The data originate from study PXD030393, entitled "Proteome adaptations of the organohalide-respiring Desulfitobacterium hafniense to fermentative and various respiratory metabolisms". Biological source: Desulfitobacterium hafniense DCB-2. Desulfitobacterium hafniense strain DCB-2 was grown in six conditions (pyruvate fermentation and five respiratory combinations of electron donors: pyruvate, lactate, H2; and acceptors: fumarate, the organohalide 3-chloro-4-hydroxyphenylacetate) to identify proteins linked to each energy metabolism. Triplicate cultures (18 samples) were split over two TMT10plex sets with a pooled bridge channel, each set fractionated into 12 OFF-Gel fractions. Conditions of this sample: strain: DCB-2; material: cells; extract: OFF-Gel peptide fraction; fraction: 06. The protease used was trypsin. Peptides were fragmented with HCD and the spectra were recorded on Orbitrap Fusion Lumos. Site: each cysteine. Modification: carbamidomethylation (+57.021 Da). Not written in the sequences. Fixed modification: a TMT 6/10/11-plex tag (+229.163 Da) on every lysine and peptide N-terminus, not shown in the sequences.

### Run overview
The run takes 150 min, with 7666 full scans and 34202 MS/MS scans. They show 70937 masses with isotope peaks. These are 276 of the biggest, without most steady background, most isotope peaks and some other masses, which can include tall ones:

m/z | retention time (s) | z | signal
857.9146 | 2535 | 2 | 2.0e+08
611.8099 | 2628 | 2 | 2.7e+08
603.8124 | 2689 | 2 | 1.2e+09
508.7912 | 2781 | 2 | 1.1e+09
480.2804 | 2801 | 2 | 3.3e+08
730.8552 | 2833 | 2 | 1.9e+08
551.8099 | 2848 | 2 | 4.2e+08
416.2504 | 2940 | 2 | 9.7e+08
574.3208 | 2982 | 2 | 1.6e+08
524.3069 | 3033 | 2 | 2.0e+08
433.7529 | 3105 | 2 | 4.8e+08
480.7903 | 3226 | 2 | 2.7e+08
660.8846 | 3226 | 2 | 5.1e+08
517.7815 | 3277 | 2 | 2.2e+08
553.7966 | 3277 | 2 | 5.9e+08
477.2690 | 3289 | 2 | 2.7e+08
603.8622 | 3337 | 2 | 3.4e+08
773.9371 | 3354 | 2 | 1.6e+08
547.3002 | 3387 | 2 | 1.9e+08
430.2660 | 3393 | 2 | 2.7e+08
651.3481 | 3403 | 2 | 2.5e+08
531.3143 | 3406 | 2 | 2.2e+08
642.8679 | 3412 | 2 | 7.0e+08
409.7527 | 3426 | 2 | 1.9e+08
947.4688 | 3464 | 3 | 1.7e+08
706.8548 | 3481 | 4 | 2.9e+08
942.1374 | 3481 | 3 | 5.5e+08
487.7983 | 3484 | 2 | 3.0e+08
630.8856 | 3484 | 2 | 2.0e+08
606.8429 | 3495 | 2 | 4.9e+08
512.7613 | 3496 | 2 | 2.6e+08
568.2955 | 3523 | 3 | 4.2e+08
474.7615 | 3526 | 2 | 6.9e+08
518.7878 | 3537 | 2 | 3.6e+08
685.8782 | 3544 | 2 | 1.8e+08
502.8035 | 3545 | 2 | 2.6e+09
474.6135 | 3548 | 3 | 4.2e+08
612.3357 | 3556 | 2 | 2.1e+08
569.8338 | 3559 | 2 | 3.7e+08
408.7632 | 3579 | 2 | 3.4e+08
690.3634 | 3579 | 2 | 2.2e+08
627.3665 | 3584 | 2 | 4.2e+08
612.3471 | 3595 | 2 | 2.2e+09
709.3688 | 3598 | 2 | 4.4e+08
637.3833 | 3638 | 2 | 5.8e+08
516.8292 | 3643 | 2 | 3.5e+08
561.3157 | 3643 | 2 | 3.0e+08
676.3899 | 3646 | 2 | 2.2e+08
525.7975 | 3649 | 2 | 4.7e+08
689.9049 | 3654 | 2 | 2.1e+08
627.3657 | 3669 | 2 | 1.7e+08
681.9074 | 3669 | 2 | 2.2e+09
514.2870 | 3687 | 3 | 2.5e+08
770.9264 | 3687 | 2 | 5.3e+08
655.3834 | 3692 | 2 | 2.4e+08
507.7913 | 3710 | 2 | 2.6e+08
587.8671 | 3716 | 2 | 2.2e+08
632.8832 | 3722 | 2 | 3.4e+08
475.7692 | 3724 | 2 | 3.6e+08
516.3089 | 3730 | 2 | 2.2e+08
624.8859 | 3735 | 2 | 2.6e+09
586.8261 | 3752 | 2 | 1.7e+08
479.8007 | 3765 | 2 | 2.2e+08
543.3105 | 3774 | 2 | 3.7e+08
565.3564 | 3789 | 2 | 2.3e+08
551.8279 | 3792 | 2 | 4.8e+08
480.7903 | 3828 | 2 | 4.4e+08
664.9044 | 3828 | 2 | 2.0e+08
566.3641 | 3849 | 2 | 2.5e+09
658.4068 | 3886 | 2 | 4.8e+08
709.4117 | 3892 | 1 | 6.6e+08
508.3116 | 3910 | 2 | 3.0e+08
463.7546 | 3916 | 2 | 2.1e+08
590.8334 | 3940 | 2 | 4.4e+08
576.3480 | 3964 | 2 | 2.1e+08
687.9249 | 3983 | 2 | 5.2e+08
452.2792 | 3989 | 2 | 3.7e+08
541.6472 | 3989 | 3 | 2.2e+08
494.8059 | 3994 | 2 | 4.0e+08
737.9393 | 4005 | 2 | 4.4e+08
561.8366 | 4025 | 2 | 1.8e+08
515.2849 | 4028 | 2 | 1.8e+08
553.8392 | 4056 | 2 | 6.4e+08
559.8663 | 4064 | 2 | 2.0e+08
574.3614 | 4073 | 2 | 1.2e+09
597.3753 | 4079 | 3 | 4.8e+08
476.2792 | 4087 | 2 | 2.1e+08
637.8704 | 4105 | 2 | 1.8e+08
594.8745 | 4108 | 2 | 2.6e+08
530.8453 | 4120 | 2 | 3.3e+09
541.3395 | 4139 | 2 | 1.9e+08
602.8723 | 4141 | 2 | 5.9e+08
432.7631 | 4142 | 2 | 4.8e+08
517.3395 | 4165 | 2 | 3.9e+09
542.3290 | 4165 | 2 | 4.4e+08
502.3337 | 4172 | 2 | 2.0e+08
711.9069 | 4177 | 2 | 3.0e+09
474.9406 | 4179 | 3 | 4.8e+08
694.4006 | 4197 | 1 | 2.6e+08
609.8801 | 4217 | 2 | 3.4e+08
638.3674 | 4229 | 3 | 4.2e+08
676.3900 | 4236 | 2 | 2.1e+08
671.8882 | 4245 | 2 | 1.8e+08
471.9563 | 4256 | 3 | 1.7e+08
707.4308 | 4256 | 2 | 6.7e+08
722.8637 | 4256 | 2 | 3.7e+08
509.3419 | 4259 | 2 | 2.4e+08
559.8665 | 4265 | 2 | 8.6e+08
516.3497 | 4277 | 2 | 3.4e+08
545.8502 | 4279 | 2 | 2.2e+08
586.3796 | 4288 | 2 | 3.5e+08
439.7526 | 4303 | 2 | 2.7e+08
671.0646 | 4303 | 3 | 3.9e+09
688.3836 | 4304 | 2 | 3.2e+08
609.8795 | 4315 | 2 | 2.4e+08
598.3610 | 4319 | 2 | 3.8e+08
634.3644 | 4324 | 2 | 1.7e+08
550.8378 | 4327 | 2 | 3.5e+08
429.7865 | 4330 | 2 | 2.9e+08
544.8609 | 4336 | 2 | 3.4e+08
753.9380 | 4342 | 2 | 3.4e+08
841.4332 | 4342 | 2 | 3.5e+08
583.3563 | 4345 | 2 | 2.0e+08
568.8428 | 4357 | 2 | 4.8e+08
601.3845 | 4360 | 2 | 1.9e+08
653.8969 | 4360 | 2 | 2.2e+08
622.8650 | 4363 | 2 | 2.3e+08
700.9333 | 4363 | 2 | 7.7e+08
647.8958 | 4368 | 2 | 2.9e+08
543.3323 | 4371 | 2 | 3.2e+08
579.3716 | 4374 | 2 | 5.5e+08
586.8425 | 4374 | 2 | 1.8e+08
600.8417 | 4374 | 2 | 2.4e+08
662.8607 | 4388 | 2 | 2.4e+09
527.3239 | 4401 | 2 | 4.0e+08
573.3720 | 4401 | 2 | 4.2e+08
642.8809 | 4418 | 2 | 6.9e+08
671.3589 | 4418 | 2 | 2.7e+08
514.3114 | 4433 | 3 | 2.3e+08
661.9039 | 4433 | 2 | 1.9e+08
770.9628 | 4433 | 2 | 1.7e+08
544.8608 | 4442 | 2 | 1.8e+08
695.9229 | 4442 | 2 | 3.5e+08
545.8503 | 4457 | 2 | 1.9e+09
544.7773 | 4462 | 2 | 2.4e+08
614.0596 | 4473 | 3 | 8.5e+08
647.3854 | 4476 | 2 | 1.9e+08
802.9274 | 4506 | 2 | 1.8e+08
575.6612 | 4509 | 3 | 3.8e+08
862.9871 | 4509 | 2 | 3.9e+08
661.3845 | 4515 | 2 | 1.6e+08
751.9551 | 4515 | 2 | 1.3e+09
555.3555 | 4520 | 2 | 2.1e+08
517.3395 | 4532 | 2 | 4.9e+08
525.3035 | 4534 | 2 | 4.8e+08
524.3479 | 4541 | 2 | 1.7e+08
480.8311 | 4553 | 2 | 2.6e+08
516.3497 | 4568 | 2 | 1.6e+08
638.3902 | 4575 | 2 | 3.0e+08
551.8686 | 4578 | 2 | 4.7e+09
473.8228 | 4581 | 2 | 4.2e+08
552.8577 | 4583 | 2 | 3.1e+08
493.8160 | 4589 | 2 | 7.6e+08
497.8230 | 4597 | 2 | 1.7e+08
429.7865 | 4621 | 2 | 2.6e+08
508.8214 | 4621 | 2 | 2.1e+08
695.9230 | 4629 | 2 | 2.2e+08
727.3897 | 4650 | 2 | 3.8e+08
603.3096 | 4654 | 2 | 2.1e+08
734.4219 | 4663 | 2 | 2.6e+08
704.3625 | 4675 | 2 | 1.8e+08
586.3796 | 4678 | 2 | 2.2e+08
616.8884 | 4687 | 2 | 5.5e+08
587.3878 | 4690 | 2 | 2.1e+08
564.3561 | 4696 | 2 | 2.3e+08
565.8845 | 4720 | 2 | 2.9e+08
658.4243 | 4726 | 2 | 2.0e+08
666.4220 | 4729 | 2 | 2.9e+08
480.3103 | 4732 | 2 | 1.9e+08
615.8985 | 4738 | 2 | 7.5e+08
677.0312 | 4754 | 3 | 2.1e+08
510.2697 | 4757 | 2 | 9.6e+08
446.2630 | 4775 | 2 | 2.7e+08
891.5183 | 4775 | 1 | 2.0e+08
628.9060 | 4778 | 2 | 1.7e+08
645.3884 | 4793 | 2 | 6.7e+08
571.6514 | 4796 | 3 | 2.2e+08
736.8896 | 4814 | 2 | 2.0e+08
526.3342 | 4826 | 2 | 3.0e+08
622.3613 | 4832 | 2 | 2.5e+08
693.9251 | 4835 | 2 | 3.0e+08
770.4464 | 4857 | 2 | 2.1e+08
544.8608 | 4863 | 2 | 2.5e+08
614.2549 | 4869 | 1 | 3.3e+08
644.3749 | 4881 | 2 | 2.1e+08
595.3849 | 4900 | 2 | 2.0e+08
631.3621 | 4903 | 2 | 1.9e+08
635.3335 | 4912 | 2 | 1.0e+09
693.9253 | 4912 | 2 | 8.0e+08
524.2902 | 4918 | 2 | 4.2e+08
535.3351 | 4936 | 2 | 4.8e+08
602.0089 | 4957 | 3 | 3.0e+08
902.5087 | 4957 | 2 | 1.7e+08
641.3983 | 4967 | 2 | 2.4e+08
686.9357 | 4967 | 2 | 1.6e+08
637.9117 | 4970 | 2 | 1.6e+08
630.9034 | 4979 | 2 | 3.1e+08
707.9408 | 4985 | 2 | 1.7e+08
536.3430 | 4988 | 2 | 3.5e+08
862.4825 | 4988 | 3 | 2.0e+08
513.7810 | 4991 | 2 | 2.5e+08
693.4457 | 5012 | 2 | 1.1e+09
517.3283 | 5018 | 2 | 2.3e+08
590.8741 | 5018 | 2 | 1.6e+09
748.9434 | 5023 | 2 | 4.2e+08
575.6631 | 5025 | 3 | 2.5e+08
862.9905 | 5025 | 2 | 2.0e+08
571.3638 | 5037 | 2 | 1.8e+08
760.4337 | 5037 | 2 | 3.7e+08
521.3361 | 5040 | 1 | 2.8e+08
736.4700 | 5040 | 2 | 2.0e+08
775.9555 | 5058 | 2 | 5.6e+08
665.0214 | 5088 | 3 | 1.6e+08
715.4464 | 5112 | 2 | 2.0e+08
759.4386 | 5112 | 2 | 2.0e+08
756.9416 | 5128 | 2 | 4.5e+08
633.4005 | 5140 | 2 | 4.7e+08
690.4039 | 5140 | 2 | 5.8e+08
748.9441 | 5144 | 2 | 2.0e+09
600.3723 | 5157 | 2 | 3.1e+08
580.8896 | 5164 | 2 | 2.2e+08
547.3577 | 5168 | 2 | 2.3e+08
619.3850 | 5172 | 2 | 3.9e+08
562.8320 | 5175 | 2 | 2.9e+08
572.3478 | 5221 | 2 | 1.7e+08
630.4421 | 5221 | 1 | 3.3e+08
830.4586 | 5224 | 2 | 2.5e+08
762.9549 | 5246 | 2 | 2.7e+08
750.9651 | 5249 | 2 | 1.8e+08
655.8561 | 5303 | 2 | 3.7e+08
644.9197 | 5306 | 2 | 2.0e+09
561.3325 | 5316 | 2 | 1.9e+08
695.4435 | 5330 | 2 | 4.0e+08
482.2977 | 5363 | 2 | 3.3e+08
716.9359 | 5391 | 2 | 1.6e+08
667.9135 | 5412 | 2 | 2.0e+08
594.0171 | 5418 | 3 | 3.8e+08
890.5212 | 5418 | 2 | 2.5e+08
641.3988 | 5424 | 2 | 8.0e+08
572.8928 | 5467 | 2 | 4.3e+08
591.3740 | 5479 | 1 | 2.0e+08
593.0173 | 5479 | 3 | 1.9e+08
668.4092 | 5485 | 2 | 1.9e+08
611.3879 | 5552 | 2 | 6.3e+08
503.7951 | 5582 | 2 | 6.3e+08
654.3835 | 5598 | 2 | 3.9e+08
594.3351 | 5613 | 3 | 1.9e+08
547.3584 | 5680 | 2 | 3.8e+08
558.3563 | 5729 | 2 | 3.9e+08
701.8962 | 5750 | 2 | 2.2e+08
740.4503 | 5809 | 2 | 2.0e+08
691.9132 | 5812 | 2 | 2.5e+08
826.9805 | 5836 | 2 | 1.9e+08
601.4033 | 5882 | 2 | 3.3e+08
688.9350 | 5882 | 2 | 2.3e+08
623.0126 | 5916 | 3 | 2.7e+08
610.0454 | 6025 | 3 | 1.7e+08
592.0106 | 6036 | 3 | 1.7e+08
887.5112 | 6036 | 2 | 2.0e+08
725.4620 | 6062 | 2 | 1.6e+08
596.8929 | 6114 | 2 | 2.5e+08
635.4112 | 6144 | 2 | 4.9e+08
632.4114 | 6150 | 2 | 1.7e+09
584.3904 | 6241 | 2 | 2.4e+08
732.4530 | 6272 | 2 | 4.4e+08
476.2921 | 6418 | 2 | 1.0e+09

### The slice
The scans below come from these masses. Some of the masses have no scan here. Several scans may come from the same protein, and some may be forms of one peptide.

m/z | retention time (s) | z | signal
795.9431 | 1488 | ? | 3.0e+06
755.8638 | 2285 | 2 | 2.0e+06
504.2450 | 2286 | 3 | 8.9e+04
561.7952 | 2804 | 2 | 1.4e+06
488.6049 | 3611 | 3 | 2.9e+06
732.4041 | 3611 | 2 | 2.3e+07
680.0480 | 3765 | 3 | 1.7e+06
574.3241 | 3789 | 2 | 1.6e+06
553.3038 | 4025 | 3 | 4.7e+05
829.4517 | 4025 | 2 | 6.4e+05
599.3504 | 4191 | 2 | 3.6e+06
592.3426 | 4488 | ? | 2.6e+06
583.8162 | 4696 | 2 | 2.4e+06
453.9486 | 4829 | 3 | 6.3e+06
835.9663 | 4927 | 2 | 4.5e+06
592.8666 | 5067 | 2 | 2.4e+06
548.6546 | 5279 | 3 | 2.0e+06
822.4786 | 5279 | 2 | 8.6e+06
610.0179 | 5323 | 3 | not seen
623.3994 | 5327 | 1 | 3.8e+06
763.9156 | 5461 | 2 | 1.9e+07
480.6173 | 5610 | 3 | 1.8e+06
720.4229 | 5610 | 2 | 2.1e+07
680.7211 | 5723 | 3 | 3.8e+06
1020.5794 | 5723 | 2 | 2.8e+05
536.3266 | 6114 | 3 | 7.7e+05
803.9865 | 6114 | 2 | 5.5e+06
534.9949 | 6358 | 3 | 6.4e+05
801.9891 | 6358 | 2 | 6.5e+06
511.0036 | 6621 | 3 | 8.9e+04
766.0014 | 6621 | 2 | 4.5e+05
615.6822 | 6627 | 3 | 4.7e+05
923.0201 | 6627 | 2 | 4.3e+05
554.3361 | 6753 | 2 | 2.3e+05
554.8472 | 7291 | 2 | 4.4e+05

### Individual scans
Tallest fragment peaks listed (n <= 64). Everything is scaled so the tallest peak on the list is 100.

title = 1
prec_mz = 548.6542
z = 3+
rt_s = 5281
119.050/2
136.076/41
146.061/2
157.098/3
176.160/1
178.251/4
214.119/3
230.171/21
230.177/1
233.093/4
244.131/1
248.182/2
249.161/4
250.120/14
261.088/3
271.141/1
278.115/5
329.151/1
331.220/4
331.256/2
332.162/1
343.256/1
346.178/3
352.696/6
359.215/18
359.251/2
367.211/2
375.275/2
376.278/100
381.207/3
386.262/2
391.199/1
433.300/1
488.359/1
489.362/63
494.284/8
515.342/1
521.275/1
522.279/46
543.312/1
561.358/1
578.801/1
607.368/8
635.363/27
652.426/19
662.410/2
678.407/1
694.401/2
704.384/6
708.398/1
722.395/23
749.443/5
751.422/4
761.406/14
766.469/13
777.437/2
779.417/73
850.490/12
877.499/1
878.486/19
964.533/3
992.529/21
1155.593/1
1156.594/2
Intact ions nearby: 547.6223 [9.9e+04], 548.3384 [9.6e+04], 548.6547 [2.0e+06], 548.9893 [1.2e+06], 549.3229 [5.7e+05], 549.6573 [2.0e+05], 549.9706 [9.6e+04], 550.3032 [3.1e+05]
Best candidate: EYISGVNYIK
Certainty: near certain
Close rivals: none in contention
Protein: DUF4446 domain-containing protein (Dhaf_4951, B8G0K7)
Fragment matches: 376.278 = y1; 489.362 = y2; 652.426 = y3; 766.469 = y4; 359.215 = b1; 522.279 = b2; 635.363 = b3; 722.395 = b4; 779.417 = b5; 878.486 = b6; 992.529 = b7; 1155.593 = b8; 359.251 = y1-NH3; 749.443 = y4-NH3; 704.384 = b4-H2O; 761.406 = b5-H2O; 331.220 = a1; 494.284 = a2; 607.368 = a3; 694.401 = a4; 751.422 = a5; 850.490 = a6; 964.533 = a7; 157.098 = int. GV; 214.119 = int. VN; 244.131 = int. SGV; 250.120 = int. NY-CO; 271.141 = int. GVN; 278.115 = int. NY; 391.199 = int. NYI; 136.076 = immonium Y; 230.171 = intact tag; 1156.594 = b8 13C

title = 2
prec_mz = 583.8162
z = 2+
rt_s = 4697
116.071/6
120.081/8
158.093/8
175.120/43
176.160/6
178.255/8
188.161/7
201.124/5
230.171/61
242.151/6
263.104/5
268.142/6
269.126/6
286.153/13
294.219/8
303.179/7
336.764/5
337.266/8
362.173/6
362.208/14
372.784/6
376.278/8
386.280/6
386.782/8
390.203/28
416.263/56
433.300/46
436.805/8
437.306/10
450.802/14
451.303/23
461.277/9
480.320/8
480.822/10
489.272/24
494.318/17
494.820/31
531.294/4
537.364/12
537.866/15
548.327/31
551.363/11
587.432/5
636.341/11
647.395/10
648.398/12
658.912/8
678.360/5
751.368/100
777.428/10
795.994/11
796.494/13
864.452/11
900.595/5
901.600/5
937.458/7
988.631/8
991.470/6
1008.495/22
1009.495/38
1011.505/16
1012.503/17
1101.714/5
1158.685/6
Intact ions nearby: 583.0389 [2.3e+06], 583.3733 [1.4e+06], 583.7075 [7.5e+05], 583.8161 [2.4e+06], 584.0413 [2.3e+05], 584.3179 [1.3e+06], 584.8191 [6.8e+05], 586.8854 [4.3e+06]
Best candidate: CVFDIQR
Certainty: near certain
Close rivals: none in contention
Protein: Type IV pilus assembly PilZ (Dhaf_4131, B8FTP8)
Fragment matches: 175.120 = y1; 303.179 = y2; 416.263 = y3; 531.294 = y4; 678.360 = y5; 777.428 = y6; 390.203 = b1; 489.272 = b2; 636.341 = b3; 751.368 = b4; 864.452 = b5; 158.093 = y1-NH3; 286.153 = y2-NH3; 362.208 = a1; 461.277 = a2; 362.173 = int. VFD; 120.081 = immonium F; 230.171 = intact tag

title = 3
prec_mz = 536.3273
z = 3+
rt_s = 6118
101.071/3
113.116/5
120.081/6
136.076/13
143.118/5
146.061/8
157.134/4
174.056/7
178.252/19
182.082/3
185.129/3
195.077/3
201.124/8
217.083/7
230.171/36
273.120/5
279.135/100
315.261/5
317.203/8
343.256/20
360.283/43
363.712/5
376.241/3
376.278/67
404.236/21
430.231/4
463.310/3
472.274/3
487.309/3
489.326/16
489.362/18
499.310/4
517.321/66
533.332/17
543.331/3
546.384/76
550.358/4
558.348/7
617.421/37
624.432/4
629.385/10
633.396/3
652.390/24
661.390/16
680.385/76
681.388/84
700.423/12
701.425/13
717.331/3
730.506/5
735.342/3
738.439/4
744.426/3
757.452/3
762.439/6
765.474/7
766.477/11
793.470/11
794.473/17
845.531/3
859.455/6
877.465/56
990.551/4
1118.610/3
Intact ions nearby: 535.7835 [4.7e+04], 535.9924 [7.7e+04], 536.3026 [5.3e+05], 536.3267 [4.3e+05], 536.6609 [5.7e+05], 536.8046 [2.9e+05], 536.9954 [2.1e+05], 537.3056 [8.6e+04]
Best candidate: LW(kyn)QTDLAGLK
Certainty: very likely
Close rivals: none in contention
Protein: Ribonucleoside-diphosphate reductase (Dhaf_0267, B8G0R6)
Fragment matches: 376.278 = y1; 489.362 = y2; 546.384 = y3; 617.421 = y4; 730.506 = y5; 845.531 = y6; 343.256 = b1; 533.332 = b2; 661.390 = b3; 762.439 = b4; 877.465 = b5; 990.551 = b6; 1118.610 = b8; 744.426 = b4-H2O; 859.455 = b5-H2O; 315.261 = a1; 633.396 = a3; 101.071 = immonium Q; 230.171 = intact tag

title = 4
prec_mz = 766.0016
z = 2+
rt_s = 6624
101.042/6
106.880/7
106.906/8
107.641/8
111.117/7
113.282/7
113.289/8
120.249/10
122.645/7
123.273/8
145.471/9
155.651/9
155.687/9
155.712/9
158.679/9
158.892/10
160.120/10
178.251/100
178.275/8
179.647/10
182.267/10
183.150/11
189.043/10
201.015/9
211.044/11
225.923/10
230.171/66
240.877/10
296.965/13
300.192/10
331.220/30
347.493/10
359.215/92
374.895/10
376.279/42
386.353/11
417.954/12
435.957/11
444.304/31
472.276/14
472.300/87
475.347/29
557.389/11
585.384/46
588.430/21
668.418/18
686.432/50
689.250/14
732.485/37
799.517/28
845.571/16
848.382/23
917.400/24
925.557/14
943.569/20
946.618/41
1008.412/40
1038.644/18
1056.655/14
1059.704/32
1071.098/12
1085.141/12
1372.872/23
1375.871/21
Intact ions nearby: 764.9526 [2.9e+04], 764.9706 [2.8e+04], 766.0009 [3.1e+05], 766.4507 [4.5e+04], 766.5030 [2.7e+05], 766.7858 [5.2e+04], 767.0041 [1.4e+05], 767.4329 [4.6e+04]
Best candidate: ELITLGSLVK
Certainty: near certain
Close rivals: none in contention
Protein: Phosphomethylpyrimidine synthase (thiC, B8FUD2)
Fragment matches: 376.279 = y1; 475.347 = y2; 588.430 = y3; 732.485 = y5; 845.571 = y6; 946.618 = y7; 1059.704 = y8; 359.215 = b1; 472.300 = b2; 585.384 = b3; 686.432 = b4; 799.517 = b5; 943.569 = b7; 1056.655 = b8; 668.418 = b4-H2O; 925.557 = b7-H2O; 1038.644 = b8-H2O; 331.220 = a1; 444.304 = a2; 557.389 = a3; 300.192 = int. SLV; 230.171 = intact tag

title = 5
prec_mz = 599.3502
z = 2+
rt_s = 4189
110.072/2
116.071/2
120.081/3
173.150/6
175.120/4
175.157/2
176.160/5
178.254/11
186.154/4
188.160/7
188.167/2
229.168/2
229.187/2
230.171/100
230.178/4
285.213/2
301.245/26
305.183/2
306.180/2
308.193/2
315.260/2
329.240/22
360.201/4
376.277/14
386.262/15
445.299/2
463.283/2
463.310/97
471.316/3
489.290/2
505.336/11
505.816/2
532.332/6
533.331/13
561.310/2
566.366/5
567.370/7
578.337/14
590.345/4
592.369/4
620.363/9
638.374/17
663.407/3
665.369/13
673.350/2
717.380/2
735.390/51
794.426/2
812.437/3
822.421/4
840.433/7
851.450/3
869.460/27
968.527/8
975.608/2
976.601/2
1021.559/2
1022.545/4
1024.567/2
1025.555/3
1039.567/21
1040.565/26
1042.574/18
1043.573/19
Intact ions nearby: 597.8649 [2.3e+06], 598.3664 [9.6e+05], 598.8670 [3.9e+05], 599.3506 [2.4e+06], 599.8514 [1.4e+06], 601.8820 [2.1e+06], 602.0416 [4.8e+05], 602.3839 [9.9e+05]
Best candidate: VGFSN(deam)SK
Certainty: near certain
Close rivals: none in contention
Protein: Ribonucleoside-diphosphate reductase (Dhaf_0267, B8G0R6)
Fragment matches: 376.277 = y1; 463.310 = y2; 578.337 = y3; 665.369 = y4; 812.437 = y5; 869.460 = y6; 329.240 = b1; 386.262 = b2; 533.331 = b3; 620.363 = b4; 735.390 = b5; 822.421 = b6; 445.299 = y2-H2O; 561.310 = y3-NH3; 794.426 = y5-H2O; 851.450 = y6-H2O; 717.380 = b5-H2O; 301.245 = a1; 505.336 = a3; 592.369 = a4; 590.345 = prec-H2O^2+; 120.081 = immonium F; 230.171 = intact tag

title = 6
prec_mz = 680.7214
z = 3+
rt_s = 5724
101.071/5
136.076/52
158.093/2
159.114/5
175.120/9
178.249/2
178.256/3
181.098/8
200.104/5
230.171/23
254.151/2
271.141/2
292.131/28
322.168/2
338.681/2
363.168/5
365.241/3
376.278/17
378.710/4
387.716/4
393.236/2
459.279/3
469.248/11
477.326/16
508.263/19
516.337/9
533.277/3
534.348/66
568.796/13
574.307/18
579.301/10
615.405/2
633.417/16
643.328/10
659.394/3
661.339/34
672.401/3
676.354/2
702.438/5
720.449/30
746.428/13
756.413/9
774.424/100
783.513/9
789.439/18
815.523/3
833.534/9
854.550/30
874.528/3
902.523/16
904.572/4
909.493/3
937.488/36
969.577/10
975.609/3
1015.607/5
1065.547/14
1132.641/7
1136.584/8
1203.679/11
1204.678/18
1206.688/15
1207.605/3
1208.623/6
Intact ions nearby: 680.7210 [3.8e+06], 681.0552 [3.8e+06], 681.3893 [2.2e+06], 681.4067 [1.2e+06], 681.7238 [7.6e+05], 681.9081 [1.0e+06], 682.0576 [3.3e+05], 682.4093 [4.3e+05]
Best candidate: TQDSIYQAALSVGTK
Certainty: near certain
Close rivals: none in contention
Protein: Flagellar hook-associated protein 3 (Dhaf_4194, B8FTV9)
Fragment matches: 376.278 = y1; 477.326 = y2; 534.348 = y3; 633.417 = y4; 720.449 = y5; 833.534 = y6; 904.572 = y7; 975.609 = y8; 459.279 = b2; 574.307 = b3; 661.339 = b4; 774.424 = b5; 937.488 = b6; 1065.547 = b7; 1136.584 = b8; 516.337 = y3-H2O; 615.405 = y4-H2O; 702.438 = y5-H2O; 815.523 = y6-H2O; 643.328 = b4-H2O; 756.413 = b5-H2O; 746.428 = a5; 909.493 = a6; 200.104 = int. QA; 271.141 = int. QAA; 292.131 = int. YQ; 363.168 = int. YQA; 101.071 = immonium Q; 136.076 = immonium Y; 230.171 = intact tag
Likely also present: YDAPLLLTAR (2+, m/z 681.41): 175.120 = y1; 508.263 = b2; 579.301 = b3; 676.354 = b4; 783.513 = y7; 789.439 = b5; 854.550 = y8; 902.523 = b6; 969.577 = y9; 1015.607 = b7

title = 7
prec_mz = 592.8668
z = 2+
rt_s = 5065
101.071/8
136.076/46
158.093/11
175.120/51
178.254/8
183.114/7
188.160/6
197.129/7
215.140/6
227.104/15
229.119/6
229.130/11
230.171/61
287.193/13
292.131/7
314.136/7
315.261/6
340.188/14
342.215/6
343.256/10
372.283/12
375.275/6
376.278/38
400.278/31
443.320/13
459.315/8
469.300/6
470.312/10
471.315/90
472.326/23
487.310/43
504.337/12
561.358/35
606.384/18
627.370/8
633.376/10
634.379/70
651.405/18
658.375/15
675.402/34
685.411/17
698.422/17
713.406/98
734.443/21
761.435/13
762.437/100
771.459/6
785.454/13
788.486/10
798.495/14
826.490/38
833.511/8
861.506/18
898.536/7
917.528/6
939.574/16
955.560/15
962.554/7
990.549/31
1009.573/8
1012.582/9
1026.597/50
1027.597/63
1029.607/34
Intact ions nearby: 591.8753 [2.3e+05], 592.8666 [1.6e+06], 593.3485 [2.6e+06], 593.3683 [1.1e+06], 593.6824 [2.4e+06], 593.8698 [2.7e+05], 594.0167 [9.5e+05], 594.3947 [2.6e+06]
Best candidate: GLSPEILAR
Certainty: near certain
Close rivals: none in contention
Protein: Putative tRNA (cytidine(34)-2'-O)-methyltransferase (Dhaf_2405, B8FTJ9)
Fragment matches: 175.120 = y1; 472.326 = y4; 698.422 = y6; 785.454 = y7; 898.536 = y8; 287.193 = b1; 400.278 = b2; 487.310 = b3; 713.406 = b5; 826.490 = b6; 939.574 = b7; 158.093 = y1-NH3; 229.130 = y2-NH3; 342.215 = y3-NH3; 469.300 = b3-H2O; 372.283 = a2; 459.315 = a3; 685.411 = a5; 798.495 = a6; 314.136 = int. SPE; 340.188 = int. PEI; 230.171 = intact tag

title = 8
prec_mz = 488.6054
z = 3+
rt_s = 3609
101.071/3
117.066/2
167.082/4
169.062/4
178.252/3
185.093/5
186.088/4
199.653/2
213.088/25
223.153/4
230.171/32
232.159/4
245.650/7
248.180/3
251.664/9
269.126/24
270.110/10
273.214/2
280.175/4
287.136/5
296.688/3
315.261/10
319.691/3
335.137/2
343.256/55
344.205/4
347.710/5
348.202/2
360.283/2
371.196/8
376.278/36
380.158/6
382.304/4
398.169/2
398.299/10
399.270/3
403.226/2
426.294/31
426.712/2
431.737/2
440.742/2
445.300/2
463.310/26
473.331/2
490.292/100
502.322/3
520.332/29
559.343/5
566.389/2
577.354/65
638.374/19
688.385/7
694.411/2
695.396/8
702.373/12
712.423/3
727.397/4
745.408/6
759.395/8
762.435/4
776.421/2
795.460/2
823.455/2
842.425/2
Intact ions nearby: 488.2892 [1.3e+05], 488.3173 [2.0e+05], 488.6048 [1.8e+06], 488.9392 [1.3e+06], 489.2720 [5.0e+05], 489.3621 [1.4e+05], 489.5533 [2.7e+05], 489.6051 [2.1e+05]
Best candidate: LM(ox)PDGQGGSK
Certainty: near certain
Close rivals: none in contention
Protein: Ribonucleoside-diphosphate reductase (Dhaf_0267, B8G0R6)
Fragment matches: 376.278 = y1; 463.310 = y2; 232.159 = y2^2+; 520.332 = y3; 577.354 = y4; 762.435 = y6; 343.256 = b1; 490.292 = b2; 702.373 = b4; 759.395 = b5; 445.300 = y2-H2O; 223.153 = y2-H2O^2+; 502.322 = y3-H2O; 251.664 = y3-H2O^2+; 559.343 = y4-H2O; 280.175 = y4-H2O^2+; 688.385 = y5-NH3; 344.205 = y5-H2O^2+; 745.408 = y6-NH3; 426.294 = b2-CH4SO; 638.374 = b4-CH4SO; 695.396 = b5-CH4SO; 823.455 = b6-CH4SO; 315.261 = a1; 185.093 = int. PD-CO; 186.088 = int. GQ; 213.088 = int. PD; 270.110 = int. PDG; 398.169 = int. PDGQ; 101.071 = immonium Q; 230.171 = intact tag

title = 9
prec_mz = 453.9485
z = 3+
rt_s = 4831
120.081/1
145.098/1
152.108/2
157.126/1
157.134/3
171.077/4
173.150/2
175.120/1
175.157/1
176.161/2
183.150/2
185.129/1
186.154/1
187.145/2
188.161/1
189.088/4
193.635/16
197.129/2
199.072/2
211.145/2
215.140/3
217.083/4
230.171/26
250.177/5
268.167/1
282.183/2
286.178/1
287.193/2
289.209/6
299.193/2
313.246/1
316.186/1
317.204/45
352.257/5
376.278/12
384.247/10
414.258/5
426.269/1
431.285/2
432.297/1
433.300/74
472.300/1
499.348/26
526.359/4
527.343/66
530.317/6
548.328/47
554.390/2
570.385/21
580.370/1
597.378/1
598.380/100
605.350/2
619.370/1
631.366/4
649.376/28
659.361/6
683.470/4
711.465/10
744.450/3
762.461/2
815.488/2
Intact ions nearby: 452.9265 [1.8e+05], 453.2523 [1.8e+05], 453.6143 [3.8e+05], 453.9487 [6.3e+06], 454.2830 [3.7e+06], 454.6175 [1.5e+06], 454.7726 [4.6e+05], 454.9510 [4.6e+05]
Best candidate: GVLALTALDTR selected as M+1
Certainty: long shot
Close rivals: none in contention
Protein: Extracellular solute-binding protein family 1 (Dhaf_4723, B8FYW6), if the peptide is right
Fragment matches: 175.120 = y1; 287.193 = b1; 499.348 = b3; 570.385 = b4; 683.470 = b5; 230.171 = intact tag

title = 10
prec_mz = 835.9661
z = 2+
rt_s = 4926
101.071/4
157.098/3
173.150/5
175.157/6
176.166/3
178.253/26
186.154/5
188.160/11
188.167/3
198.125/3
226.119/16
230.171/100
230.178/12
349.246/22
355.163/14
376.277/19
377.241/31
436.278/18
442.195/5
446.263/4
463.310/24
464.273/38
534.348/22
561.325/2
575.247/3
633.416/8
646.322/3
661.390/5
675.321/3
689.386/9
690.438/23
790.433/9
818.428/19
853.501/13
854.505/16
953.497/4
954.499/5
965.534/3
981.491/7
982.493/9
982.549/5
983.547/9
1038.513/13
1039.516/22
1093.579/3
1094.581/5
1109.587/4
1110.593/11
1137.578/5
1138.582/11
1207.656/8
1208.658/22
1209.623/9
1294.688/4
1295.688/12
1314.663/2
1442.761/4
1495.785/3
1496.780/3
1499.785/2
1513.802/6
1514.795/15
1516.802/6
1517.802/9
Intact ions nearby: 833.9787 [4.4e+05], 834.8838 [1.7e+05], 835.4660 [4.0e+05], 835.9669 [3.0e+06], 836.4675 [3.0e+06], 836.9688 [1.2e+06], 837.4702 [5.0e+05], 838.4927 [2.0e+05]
Best candidate: FSPQEYGVASK
Certainty: near certain
Close rivals: none in contention
Protein: Extracellular solute-binding protein family 3 (Dhaf_1043, B8FZM9)
Fragment matches: 376.277 = y1; 463.310 = y2; 534.348 = y3; 633.416 = y4; 690.438 = y5; 853.501 = y6; 982.549 = y7; 1207.656 = y9; 1294.688 = y10; 377.241 = b1; 464.273 = b2; 561.325 = b3; 689.386 = b4; 818.428 = b5; 981.491 = b6; 1038.513 = b7; 1137.578 = b8; 1093.579 = y8-NH3; 446.263 = b2-H2O; 349.246 = a1; 436.278 = a2; 661.390 = a4; 790.433 = a5; 953.497 = a6; 1109.587 = a8; 157.098 = int. GV; 198.125 = int. PQ-CO; 226.119 = int. PQ; 355.163 = int. PQE; 442.195 = int. SPQE; 575.247 = int. PQEYG; 101.071 = immonium Q; 230.171 = intact tag; 982.493 = b6 13C

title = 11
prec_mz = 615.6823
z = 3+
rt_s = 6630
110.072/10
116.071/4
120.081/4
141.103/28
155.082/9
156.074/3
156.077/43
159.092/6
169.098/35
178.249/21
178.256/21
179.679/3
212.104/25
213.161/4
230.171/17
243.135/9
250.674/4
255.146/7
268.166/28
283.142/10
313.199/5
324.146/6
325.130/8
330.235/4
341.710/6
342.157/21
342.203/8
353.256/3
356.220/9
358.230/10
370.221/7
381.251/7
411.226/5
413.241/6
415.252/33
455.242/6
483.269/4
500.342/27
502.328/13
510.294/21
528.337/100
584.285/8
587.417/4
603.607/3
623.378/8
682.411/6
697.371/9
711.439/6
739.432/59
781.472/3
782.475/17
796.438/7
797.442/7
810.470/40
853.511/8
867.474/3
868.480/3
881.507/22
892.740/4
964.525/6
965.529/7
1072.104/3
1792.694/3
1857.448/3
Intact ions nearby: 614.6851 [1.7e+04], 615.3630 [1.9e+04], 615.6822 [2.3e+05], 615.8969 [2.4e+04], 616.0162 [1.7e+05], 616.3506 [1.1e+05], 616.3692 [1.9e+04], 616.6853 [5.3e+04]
Best candidate: QGLPGGAAPAVIELWH
Certainty: near certain
Close rivals: none in contention
Protein: Extracellular solute-binding protein family 1 (Dhaf_4723, B8FYW6)
Fragment matches: 156.077 = y1; 342.157 = y2; 455.242 = y3; 584.285 = y4; 697.371 = y5; 796.438 = y6; 867.474 = y7; 964.525 = y8; 358.230 = b1; 415.252 = b2; 528.337 = b3; 682.411 = b5; 739.432 = b6; 810.470 = b7; 881.507 = b8; 324.146 = y2-H2O; 330.235 = a1; 500.342 = a3; 711.439 = a6; 782.475 = a7; 853.511 = a8; 141.103 = int. AP-CO; 155.082 = int. PG; 169.098 = int. AP; 212.104 = int. PGG; 213.161 = int. VI; 243.135 = int. IE; 268.166 = int. GLP; 283.142 = int. PGGA; 342.203 = int. VIE; 356.220 = int. IEL; 381.251 = int. PAVI; 413.241 = int. AVIE; 510.294 = int. PAVIE; 623.378 = int. PAVIEL; 110.072 = immonium H; 159.092 = immonium W; 230.171 = intact tag; 868.480 = y7 13C; 965.529 = y8 13C

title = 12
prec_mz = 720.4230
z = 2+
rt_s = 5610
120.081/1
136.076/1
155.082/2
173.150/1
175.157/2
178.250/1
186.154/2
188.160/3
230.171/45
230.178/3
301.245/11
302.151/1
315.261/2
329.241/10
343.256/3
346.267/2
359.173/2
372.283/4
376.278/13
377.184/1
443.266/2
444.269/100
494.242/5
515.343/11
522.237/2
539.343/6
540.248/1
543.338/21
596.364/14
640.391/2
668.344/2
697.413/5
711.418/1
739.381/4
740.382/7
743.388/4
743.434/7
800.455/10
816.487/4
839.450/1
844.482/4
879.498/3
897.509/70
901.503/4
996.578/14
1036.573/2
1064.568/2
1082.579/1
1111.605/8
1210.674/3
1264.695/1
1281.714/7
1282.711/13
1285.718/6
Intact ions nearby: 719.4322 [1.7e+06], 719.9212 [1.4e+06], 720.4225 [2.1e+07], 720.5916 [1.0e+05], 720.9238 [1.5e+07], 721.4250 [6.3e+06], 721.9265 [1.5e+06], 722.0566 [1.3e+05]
Best candidate: VDVPGFGYK
Certainty: near certain
Close rivals: none in contention
Protein: Extracellular solute-binding protein family 3 (Dhaf_1043, B8FZM9)
Fragment matches: 376.278 = y1; 539.343 = y2; 596.364 = y3; 743.434 = y4; 800.455 = y5; 897.509 = y6; 996.578 = y7; 1111.605 = y8; 329.241 = b1; 444.269 = b2; 543.338 = b3; 640.391 = b4; 697.413 = b5; 844.482 = b6; 901.503 = b7; 1064.568 = b8; 301.245 = a1; 515.343 = a3; 816.487 = a6; 1036.573 = a8; 711.418 = prec-H2O^2+; 155.082 = int. PG; 302.151 = int. PGF; 359.173 = int. PGFG; 522.237 = int. PGFGY; 120.081 = immonium F; 136.076 = immonium Y; 230.171 = intact tag

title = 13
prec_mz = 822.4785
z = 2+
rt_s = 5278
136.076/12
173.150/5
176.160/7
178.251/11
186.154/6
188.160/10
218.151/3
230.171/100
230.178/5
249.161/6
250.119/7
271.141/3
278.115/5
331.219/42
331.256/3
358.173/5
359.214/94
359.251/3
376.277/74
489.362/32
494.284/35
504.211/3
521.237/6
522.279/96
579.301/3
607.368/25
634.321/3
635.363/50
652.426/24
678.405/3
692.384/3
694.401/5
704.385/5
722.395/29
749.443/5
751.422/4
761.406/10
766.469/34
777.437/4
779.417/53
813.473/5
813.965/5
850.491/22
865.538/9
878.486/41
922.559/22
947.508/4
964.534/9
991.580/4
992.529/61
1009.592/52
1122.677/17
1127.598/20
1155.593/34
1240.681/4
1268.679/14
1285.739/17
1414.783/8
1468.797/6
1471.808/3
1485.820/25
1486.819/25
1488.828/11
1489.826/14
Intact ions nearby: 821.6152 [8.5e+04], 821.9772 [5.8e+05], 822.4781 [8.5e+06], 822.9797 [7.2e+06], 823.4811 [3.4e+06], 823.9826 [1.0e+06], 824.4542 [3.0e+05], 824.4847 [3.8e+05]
Same neutral mass as scan 1, in a different charge state and at about the same time. Shared peaks include that scan's b5, b6, b7, b8, y1, y2, y3 and y4.
Best candidate: EYISGVNYIK
Certainty: near certain
Close rivals: none in contention
Protein: DUF4446 domain-containing protein (Dhaf_4951, B8G0K7)
Fragment matches: 376.277 = y1; 489.362 = y2; 652.426 = y3; 766.469 = y4; 865.538 = y5; 922.559 = y6; 1009.592 = y7; 1122.677 = y8; 1285.739 = y9; 359.214 = b1; 522.279 = b2; 635.363 = b3; 722.395 = b4; 779.417 = b5; 878.486 = b6; 992.529 = b7; 1155.593 = b8; 1268.679 = b9; 359.251 = y1-NH3; 749.443 = y4-NH3; 991.580 = y7-H2O; 704.385 = b4-H2O; 761.406 = b5-H2O; 331.219 = a1; 494.284 = a2; 607.368 = a3; 694.401 = a4; 751.422 = a5; 850.491 = a6; 964.534 = a7; 1127.598 = a8; 1240.681 = a9; 813.473 = prec-H2O^2+; 813.965 = prec-NH3^2+; 250.119 = int. NY-CO; 271.141 = int. GVN; 278.115 = int. NY; 358.173 = int. SGVN; 136.076 = immonium Y; 230.171 = intact tag

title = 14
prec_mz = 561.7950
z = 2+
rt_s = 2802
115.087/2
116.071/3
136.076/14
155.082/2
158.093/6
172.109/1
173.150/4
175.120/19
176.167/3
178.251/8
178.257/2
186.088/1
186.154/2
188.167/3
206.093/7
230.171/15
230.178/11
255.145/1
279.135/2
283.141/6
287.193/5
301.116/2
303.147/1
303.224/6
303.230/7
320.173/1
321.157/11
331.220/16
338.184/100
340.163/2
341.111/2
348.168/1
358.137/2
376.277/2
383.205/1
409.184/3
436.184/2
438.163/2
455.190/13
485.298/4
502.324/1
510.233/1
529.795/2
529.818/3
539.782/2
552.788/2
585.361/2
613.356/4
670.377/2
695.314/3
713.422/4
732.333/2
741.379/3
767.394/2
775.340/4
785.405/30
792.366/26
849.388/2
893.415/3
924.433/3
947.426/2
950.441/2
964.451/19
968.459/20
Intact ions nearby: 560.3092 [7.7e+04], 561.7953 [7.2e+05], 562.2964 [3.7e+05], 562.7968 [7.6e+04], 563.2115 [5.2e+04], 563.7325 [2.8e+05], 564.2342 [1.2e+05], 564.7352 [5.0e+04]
Best candidate: TPGQGDYR
Certainty: near certain
Close rivals: none in contention
Protein: 60 kDa chaperonin (Dhaf_0735, B8FW13)
Fragment matches: 175.120 = y1; 338.184 = y2; 510.233 = y4; 695.314 = y6; 792.366 = y7; 331.220 = b1; 485.298 = b3; 613.356 = b4; 670.377 = b5; 785.405 = b6; 158.093 = y1-NH3; 320.173 = y2-H2O; 321.157 = y2-NH3; 436.184 = y3-NH3; 775.340 = y7-NH3; 767.394 = b6-H2O; 303.224 = a1; 585.361 = a4; 552.788 = prec-H2O^2+; 155.082 = int. PG; 186.088 = int. GQ; 283.141 = int. PGQ; 301.116 = int. QGD; 340.163 = int. PGQG; 358.137 = int. GQGD; 455.190 = int. PGQGD; 136.076 = immonium Y; 230.171 = intact tag

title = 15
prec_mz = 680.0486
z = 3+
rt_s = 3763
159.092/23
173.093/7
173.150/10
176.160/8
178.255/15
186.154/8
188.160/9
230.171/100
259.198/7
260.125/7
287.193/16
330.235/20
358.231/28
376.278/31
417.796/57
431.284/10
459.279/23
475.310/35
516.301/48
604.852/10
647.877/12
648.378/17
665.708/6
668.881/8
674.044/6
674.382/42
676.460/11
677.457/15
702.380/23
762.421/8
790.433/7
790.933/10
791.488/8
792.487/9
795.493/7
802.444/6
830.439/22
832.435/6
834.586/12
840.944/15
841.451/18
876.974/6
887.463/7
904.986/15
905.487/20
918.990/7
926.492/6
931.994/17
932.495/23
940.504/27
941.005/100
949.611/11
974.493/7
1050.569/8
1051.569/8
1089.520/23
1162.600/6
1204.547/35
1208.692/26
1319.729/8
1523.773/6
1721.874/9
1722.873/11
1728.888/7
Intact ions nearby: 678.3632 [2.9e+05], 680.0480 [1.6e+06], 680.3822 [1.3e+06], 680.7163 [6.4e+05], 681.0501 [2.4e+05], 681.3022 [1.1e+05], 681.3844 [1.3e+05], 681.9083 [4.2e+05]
Best candidate: GATGWQGSDDTKK
Certainty: near certain
Close rivals: none in contention
Protein: Flagellar hook-associated protein 3 (Dhaf_4194, B8FTV9)
Fragment matches: 376.278 = y1; 834.586 = y3; 417.796 = y3^2+; 949.611 = y4; 475.310 = y4^2+; 1208.692 = y7; 604.852 = y7^2+; 668.881 = y8^2+; 790.433 = y10^2+; 287.193 = b1; 358.231 = b2; 459.279 = b3; 516.301 = b4; 702.380 = b5; 830.439 = b6; 887.463 = b7; 974.493 = b8; 1089.520 = b9; 1204.547 = b10; 1319.729 = y8-NH3; 832.435 = y11-NH3^2+; 259.198 = a1; 330.235 = a2; 431.284 = a3; 674.382 = a5; 802.444 = a6; 674.044 = prec-H2O^3+; 173.093 = int. AT; 159.092 = immonium W; 230.171 = intact tag; 790.933 = y10^2+ 13C

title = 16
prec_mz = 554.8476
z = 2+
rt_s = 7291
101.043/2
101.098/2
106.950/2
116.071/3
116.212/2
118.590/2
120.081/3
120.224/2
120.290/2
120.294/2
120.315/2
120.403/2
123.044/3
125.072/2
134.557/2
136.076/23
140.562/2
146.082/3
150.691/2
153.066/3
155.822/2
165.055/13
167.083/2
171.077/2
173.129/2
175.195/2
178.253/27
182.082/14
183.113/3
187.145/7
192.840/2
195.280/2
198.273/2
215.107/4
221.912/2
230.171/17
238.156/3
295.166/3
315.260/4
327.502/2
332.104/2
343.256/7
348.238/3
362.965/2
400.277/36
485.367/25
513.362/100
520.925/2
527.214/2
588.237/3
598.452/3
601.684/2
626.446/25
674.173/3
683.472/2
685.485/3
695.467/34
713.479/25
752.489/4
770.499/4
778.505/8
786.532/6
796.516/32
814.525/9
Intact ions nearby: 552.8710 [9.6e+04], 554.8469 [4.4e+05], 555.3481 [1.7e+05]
Best candidate: LGIISTLY
Certainty: near certain
Close rivals: none in contention
Protein: Ribonucleoside-diphosphate reductase (Dhaf_0267, B8G0R6)
Fragment matches: 182.082 = y1; 295.166 = y2; 343.256 = b1; 400.277 = b2; 513.362 = b3; 626.446 = b4; 713.479 = b5; 814.525 = b6; 695.467 = b5-H2O; 796.516 = b6-H2O; 315.260 = a1; 485.367 = a3; 598.452 = a4; 685.485 = a5; 786.532 = a6; 136.076 = immonium Y; 230.171 = intact tag

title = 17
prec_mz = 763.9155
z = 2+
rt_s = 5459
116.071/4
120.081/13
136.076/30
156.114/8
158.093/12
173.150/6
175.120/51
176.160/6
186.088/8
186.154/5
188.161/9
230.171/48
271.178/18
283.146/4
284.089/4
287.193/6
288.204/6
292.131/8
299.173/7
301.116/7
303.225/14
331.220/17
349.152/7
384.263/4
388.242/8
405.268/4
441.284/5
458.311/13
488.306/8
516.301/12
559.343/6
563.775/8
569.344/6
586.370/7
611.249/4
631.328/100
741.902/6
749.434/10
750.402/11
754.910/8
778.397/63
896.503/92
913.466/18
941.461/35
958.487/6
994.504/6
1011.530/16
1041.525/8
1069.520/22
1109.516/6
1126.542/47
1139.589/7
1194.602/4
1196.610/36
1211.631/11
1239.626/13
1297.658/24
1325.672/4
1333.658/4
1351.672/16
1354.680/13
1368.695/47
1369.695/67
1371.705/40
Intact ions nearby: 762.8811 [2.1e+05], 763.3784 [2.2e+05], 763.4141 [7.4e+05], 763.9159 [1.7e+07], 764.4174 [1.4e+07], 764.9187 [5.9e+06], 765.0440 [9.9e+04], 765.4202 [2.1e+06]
Best candidate: TGQDFYQGLLR
Certainty: near certain
Close rivals: none in contention
Protein: Ribonucleoside-diphosphate reductase (Dhaf_0267, B8G0R6)
Fragment matches: 175.120 = y1; 288.204 = y2; 458.311 = y4; 586.370 = y5; 749.434 = y6; 896.503 = y7; 1011.530 = y8; 1139.589 = y9; 1196.610 = y10; 331.220 = b1; 388.242 = b2; 516.301 = b3; 631.328 = b4; 778.397 = b5; 941.461 = b6; 1069.520 = b7; 1126.542 = b8; 1239.626 = b9; 158.093 = y1-NH3; 271.178 = y2-NH3; 384.263 = y3-NH3; 441.284 = y4-NH3; 569.344 = y5-NH3; 994.504 = y8-NH3; 1109.516 = b8-NH3; 303.225 = a1; 488.306 = a3; 750.402 = a5; 913.466 = a6; 1041.525 = a7; 1211.631 = a9; 754.910 = prec-H2O^2+; 186.088 = int. GQ; 292.131 = int. YQ; 299.173 = int. QGL; 301.116 = int. GQD; 349.152 = int. YQG; 120.081 = immonium F; 136.076 = immonium Y; 230.171 = intact tag

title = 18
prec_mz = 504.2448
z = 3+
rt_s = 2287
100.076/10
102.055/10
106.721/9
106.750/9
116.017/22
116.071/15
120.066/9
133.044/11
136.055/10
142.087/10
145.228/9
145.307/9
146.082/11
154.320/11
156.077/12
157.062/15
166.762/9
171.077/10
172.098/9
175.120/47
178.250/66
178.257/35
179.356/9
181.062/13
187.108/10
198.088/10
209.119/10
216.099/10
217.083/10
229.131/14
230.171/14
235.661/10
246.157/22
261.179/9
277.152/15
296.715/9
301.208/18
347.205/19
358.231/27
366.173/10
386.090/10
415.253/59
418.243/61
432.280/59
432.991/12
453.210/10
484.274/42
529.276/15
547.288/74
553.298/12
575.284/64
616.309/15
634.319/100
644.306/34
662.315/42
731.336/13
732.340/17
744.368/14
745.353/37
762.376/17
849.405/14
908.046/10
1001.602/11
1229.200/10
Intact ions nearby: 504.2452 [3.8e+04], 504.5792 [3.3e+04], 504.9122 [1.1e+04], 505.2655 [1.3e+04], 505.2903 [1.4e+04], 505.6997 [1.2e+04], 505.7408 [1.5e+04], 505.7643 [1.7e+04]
Best candidate: AGGCSSQSEATAR
Certainty: near certain
Close rivals: none in contention
Protein: Ribonucleoside-diphosphate reductase (Dhaf_0267, B8G0R6)
Fragment matches: 175.120 = y1; 246.157 = y2; 347.205 = y3; 418.243 = y4; 547.288 = y5; 634.319 = y6; 762.376 = y7; 849.405 = y8; 301.208 = b1; 358.231 = b2; 415.253 = b3; 575.284 = b4; 662.315 = b5; 229.131 = y2-NH3; 529.276 = y5-H2O; 616.309 = y6-H2O; 744.368 = y7-H2O; 745.353 = y7-NH3; 644.306 = b5-H2O; 731.336 = b6-H2O; 198.088 = int. SQ-H2O; 216.099 = int. SQ; 217.083 = int. SE; 102.055 = immonium E; 133.044 = immonium C(cam); 230.171 = intact tag

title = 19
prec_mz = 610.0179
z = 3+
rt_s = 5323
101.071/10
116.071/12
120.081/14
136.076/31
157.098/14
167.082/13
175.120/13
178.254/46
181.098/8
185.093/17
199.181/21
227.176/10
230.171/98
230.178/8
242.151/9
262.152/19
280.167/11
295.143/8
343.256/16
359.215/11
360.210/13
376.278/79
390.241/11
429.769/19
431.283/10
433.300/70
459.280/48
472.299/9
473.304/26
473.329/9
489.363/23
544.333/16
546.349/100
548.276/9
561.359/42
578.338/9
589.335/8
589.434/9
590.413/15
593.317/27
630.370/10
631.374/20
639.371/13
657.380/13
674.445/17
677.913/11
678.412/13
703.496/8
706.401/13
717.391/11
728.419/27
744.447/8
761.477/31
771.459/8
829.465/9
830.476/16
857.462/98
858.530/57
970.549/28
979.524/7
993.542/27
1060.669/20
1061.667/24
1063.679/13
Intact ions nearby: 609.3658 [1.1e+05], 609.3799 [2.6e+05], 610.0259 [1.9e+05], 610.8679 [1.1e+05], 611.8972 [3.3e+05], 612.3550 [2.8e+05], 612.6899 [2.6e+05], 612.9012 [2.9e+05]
Best candidate: EYAISQGM(ox)ITLK
Certainty: very likely
Close rivals: none in contention
Protein: Type II secretion system protein E (Dhaf_3555, B8FQB2)
Fragment matches: 376.278 = y1; 489.363 = y2; 590.413 = y3; 703.496 = y4; 359.215 = b1; 593.317 = b3; 706.401 = b4; 101.071 = immonium Q; 136.076 = immonium Y; 230.171 = intact tag

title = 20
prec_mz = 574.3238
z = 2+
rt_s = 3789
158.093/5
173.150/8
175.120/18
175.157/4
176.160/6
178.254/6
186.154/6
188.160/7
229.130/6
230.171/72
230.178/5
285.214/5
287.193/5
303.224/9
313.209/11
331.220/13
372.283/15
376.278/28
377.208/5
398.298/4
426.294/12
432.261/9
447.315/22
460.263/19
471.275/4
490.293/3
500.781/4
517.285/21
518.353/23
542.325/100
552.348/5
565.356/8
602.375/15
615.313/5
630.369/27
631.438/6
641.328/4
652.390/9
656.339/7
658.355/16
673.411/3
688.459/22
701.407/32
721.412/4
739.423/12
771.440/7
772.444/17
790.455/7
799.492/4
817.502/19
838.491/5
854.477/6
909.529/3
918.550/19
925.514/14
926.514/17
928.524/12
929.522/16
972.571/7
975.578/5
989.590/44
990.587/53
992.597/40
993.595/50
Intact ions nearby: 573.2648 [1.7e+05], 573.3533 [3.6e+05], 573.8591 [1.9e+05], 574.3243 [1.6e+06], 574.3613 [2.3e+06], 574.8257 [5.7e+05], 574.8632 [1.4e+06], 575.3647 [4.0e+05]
Best candidate: M(ox)IPESVAR
Certainty: very likely
Close rivals: none in contention
Protein: Type II secretion system protein E (Dhaf_3555, B8FQB2)
Fragment matches: 175.120 = y1; 432.261 = y4; 658.355 = y6; 771.440 = y7; 377.208 = b1; 490.293 = b2; 158.093 = y1-NH3; 229.130 = y2-NH3; 641.328 = y6-NH3; 426.294 = b2-CH4SO; 652.390 = b4-CH4SO; 739.423 = b5-CH4SO; 838.491 = b6-CH4SO; 909.529 = b7-CH4SO; 542.325 = prec-CH4SO^2+; 230.171 = intact tag

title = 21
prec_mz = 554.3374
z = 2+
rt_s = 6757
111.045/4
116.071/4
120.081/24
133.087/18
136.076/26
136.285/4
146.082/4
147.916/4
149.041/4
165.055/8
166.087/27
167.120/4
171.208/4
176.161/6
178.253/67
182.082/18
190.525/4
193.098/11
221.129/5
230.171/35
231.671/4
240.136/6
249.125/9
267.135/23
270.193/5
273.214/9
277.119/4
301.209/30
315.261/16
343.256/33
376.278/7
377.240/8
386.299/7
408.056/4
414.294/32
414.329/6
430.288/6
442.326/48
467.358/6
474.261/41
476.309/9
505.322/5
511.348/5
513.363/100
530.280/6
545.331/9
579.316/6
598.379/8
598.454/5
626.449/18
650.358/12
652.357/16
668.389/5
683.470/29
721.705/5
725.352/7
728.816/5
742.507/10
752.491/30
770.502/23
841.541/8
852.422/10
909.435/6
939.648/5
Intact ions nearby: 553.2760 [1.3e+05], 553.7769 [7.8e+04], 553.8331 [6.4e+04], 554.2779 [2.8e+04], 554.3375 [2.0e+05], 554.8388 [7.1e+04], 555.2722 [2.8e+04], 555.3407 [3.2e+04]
Best candidate: LVAIGSATF
Certainty: near certain
Close rivals: none in contention
Protein: Thioesterase superfamily protein (Dhaf_2942, B8FYP2)
Fragment matches: 166.087 = y1; 267.135 = y2; 343.256 = b1; 442.326 = b2; 513.363 = b3; 626.449 = b4; 683.470 = b5; 770.502 = b6; 841.541 = b7; 249.125 = y2-H2O; 752.491 = b6-H2O; 315.261 = a1; 414.329 = a2; 598.454 = a4; 742.507 = a6; 545.331 = prec-H2O^2+; 120.081 = immonium F; 230.171 = intact tag

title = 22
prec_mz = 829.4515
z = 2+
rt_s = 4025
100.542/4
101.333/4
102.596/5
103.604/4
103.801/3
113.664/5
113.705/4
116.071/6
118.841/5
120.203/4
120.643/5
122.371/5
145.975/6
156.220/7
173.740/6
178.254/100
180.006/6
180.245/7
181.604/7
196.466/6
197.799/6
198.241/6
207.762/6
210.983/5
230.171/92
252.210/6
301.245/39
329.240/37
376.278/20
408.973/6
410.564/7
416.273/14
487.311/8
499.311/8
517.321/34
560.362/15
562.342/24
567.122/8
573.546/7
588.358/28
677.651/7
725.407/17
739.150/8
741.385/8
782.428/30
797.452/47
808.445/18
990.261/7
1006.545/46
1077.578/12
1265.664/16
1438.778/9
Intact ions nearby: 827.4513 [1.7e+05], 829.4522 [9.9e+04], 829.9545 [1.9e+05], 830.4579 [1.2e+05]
Best candidate: VSTAPTM(ox)YGEK
Certainty: near certain
Close rivals: none in contention
Protein: Type II secretion system protein E (Dhaf_3555, B8FQB2)
Fragment matches: 376.278 = y1; 562.342 = y3; 725.407 = y4; 329.240 = b1; 416.273 = b2; 517.321 = b3; 588.358 = b4; 487.311 = y2-H2O; 808.445 = y5-CH4SO; 1006.545 = y7-CH4SO; 1077.578 = y8-CH4SO; 1265.664 = y10-CH4SO; 499.311 = b3-H2O; 301.245 = a1; 560.362 = a4; 797.452 = prec-CH4SO^2+; 230.171 = intact tag

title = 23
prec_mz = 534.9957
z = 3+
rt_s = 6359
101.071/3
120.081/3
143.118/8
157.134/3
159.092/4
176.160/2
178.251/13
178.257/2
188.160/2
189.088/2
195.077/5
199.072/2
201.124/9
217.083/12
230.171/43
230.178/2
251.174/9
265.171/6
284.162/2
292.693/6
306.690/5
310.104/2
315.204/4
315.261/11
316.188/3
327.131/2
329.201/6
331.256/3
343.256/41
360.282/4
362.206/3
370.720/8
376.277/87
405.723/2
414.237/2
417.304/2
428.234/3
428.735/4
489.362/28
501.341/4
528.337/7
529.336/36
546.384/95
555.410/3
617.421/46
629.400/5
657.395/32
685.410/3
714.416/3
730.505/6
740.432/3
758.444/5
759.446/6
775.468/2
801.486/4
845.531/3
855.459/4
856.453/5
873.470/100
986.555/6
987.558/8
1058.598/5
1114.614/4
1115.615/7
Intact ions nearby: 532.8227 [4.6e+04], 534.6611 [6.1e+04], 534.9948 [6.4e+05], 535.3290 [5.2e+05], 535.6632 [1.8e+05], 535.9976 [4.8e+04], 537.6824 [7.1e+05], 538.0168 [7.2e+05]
Relative to scan 3, this peptide measures about 3.99 Da lighter. Shared peaks include scan 3's b1, y1, y2, y3, y4, y5 and y6. Moved by the same mass: scan 3's b2 to 529.336, b3 to 657.395, b4 to 758.444, b5 to 873.470, b6 to 986.555.
Best candidate: LWQTDLAGLK
Certainty: near certain
Close rivals: none in contention
Protein: Ribonucleoside-diphosphate reductase (Dhaf_0267, B8G0R6)
Fragment matches: 376.277 = y1; 489.362 = y2; 546.384 = y3; 617.421 = y4; 730.505 = y5; 845.531 = y6; 343.256 = b1; 529.336 = b2; 657.395 = b3; 758.444 = b4; 873.470 = b5; 986.555 = b6; 1114.614 = b8; 740.432 = b4-H2O; 855.459 = b5-H2O; 315.261 = a1; 501.341 = a2; 629.400 = a3; 189.088 = int. TD-CO; 199.072 = int. TD-H2O; 217.083 = int. TD; 101.071 = immonium Q; 159.092 = immonium W; 230.171 = intact tag

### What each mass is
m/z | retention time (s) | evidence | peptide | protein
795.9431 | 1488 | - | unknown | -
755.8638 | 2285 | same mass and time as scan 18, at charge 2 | AGGCSSQSEATAR | Ribonucleoside-diphosphate reductase (B8G0R6)
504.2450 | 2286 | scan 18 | AGGCSSQSEATAR | Ribonucleoside-diphosphate reductase (B8G0R6)
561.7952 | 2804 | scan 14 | TPGQGDYR | 60 kDa chaperonin (B8FW13)
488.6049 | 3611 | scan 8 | LM(ox)PDGQGGSK | Ribonucleoside-diphosphate reductase (B8G0R6)
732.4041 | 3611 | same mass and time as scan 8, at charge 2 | LM(ox)PDGQGGSK | Ribonucleoside-diphosphate reductase (B8G0R6)
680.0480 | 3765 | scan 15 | GATGWQGSDDTKK | Flagellar hook-associated protein 3 (B8FTV9)
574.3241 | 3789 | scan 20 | M(ox)IPESVAR | Type II secretion system protein E (B8FQB2)
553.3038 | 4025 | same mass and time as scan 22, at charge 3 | VSTAPTM(ox)YGEK | Type II secretion system protein E (B8FQB2)
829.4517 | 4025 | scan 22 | VSTAPTM(ox)YGEK | Type II secretion system protein E (B8FQB2)
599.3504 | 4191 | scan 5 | VGFSN(deam)SK | Ribonucleoside-diphosphate reductase (B8G0R6)
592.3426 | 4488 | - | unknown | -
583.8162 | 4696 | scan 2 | CVFDIQR | Type IV pilus assembly PilZ (B8FTP8)
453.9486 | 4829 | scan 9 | GVLALTALDTR selected as M+1 (only a guess) | Extracellular solute-binding protein family 1 (B8FYW6), if the peptide is right
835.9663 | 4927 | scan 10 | FSPQEYGVASK | Extracellular solute-binding protein family 3 (B8FZM9)
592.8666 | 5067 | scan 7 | GLSPEILAR | Putative tRNA (cytidine(34)-2'-O)-methyltransferase (B8FTJ9)
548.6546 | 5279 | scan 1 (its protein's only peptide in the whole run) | EYISGVNYIK | DUF4446 domain-containing protein (B8G0K7) (rests on one peptide)
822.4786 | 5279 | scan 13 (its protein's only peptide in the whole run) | EYISGVNYIK | DUF4446 domain-containing protein (B8G0K7) (rests on one peptide)
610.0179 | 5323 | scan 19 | EYAISQGM(ox)ITLK | Type II secretion system protein E (B8FQB2)
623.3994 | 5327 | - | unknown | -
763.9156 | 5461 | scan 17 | TGQDFYQGLLR | Ribonucleoside-diphosphate reductase (B8G0R6)
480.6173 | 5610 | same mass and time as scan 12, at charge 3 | VDVPGFGYK | Extracellular solute-binding protein family 3 (B8FZM9)
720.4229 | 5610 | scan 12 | VDVPGFGYK | Extracellular solute-binding protein family 3 (B8FZM9)
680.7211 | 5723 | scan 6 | TQDSIYQAALSVGTK | Flagellar hook-associated protein 3 (B8FTV9)
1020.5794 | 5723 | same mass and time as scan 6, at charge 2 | TQDSIYQAALSVGTK | Flagellar hook-associated protein 3 (B8FTV9)
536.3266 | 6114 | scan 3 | LW(kyn)QTDLAGLK | Ribonucleoside-diphosphate reductase (B8G0R6)
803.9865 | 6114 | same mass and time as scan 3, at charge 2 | LW(kyn)QTDLAGLK | Ribonucleoside-diphosphate reductase (B8G0R6)
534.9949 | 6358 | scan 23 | LWQTDLAGLK | Ribonucleoside-diphosphate reductase (B8G0R6)
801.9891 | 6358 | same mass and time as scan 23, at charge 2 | LWQTDLAGLK | Ribonucleoside-diphosphate reductase (B8G0R6)
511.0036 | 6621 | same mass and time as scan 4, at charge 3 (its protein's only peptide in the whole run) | ELITLGSLVK | thiC (rests on one peptide)
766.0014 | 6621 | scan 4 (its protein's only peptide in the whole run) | ELITLGSLVK | thiC (rests on one peptide)
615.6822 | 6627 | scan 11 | QGLPGGAAPAVIELWH | Extracellular solute-binding protein family 1 (B8FYW6)
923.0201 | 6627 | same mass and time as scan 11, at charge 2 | QGLPGGAAPAVIELWH | Extracellular solute-binding protein family 1 (B8FYW6)
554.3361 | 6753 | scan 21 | LVAIGSATF | Thioesterase superfamily protein (B8FYP2)
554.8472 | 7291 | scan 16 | LGIISTLY | Ribonucleoside-diphosphate reductase (B8G0R6)

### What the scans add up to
- Scans 3, 5, 8, 16, 17, 18 and 23: 6 peptides of Ribonucleoside-diphosphate reductase (Dhaf_0267, B8G0R6). These scans cover residues 488-498, 519-528, 537-544, 554-563, 587-593 and 1020-1032 of its 1153 residues.
- Scans 6 and 15: 2 peptides of Flagellar hook-associated protein 3 (Dhaf_4194, B8FTV9). These scans cover residues 148-160 and 302-316 of its 327 residues.
- Scans 10 and 12: 2 peptides of Extracellular solute-binding protein family 3 (Dhaf_1043, B8FZM9). These scans cover residues 63-71 and 236-246 of its 278 residues.
- Scans 19, 20 and 22: 3 peptides of Type II secretion system protein E (Dhaf_3555, B8FQB2). These scans cover residues 81-88, 279-289 and 537-548 of its 573 residues.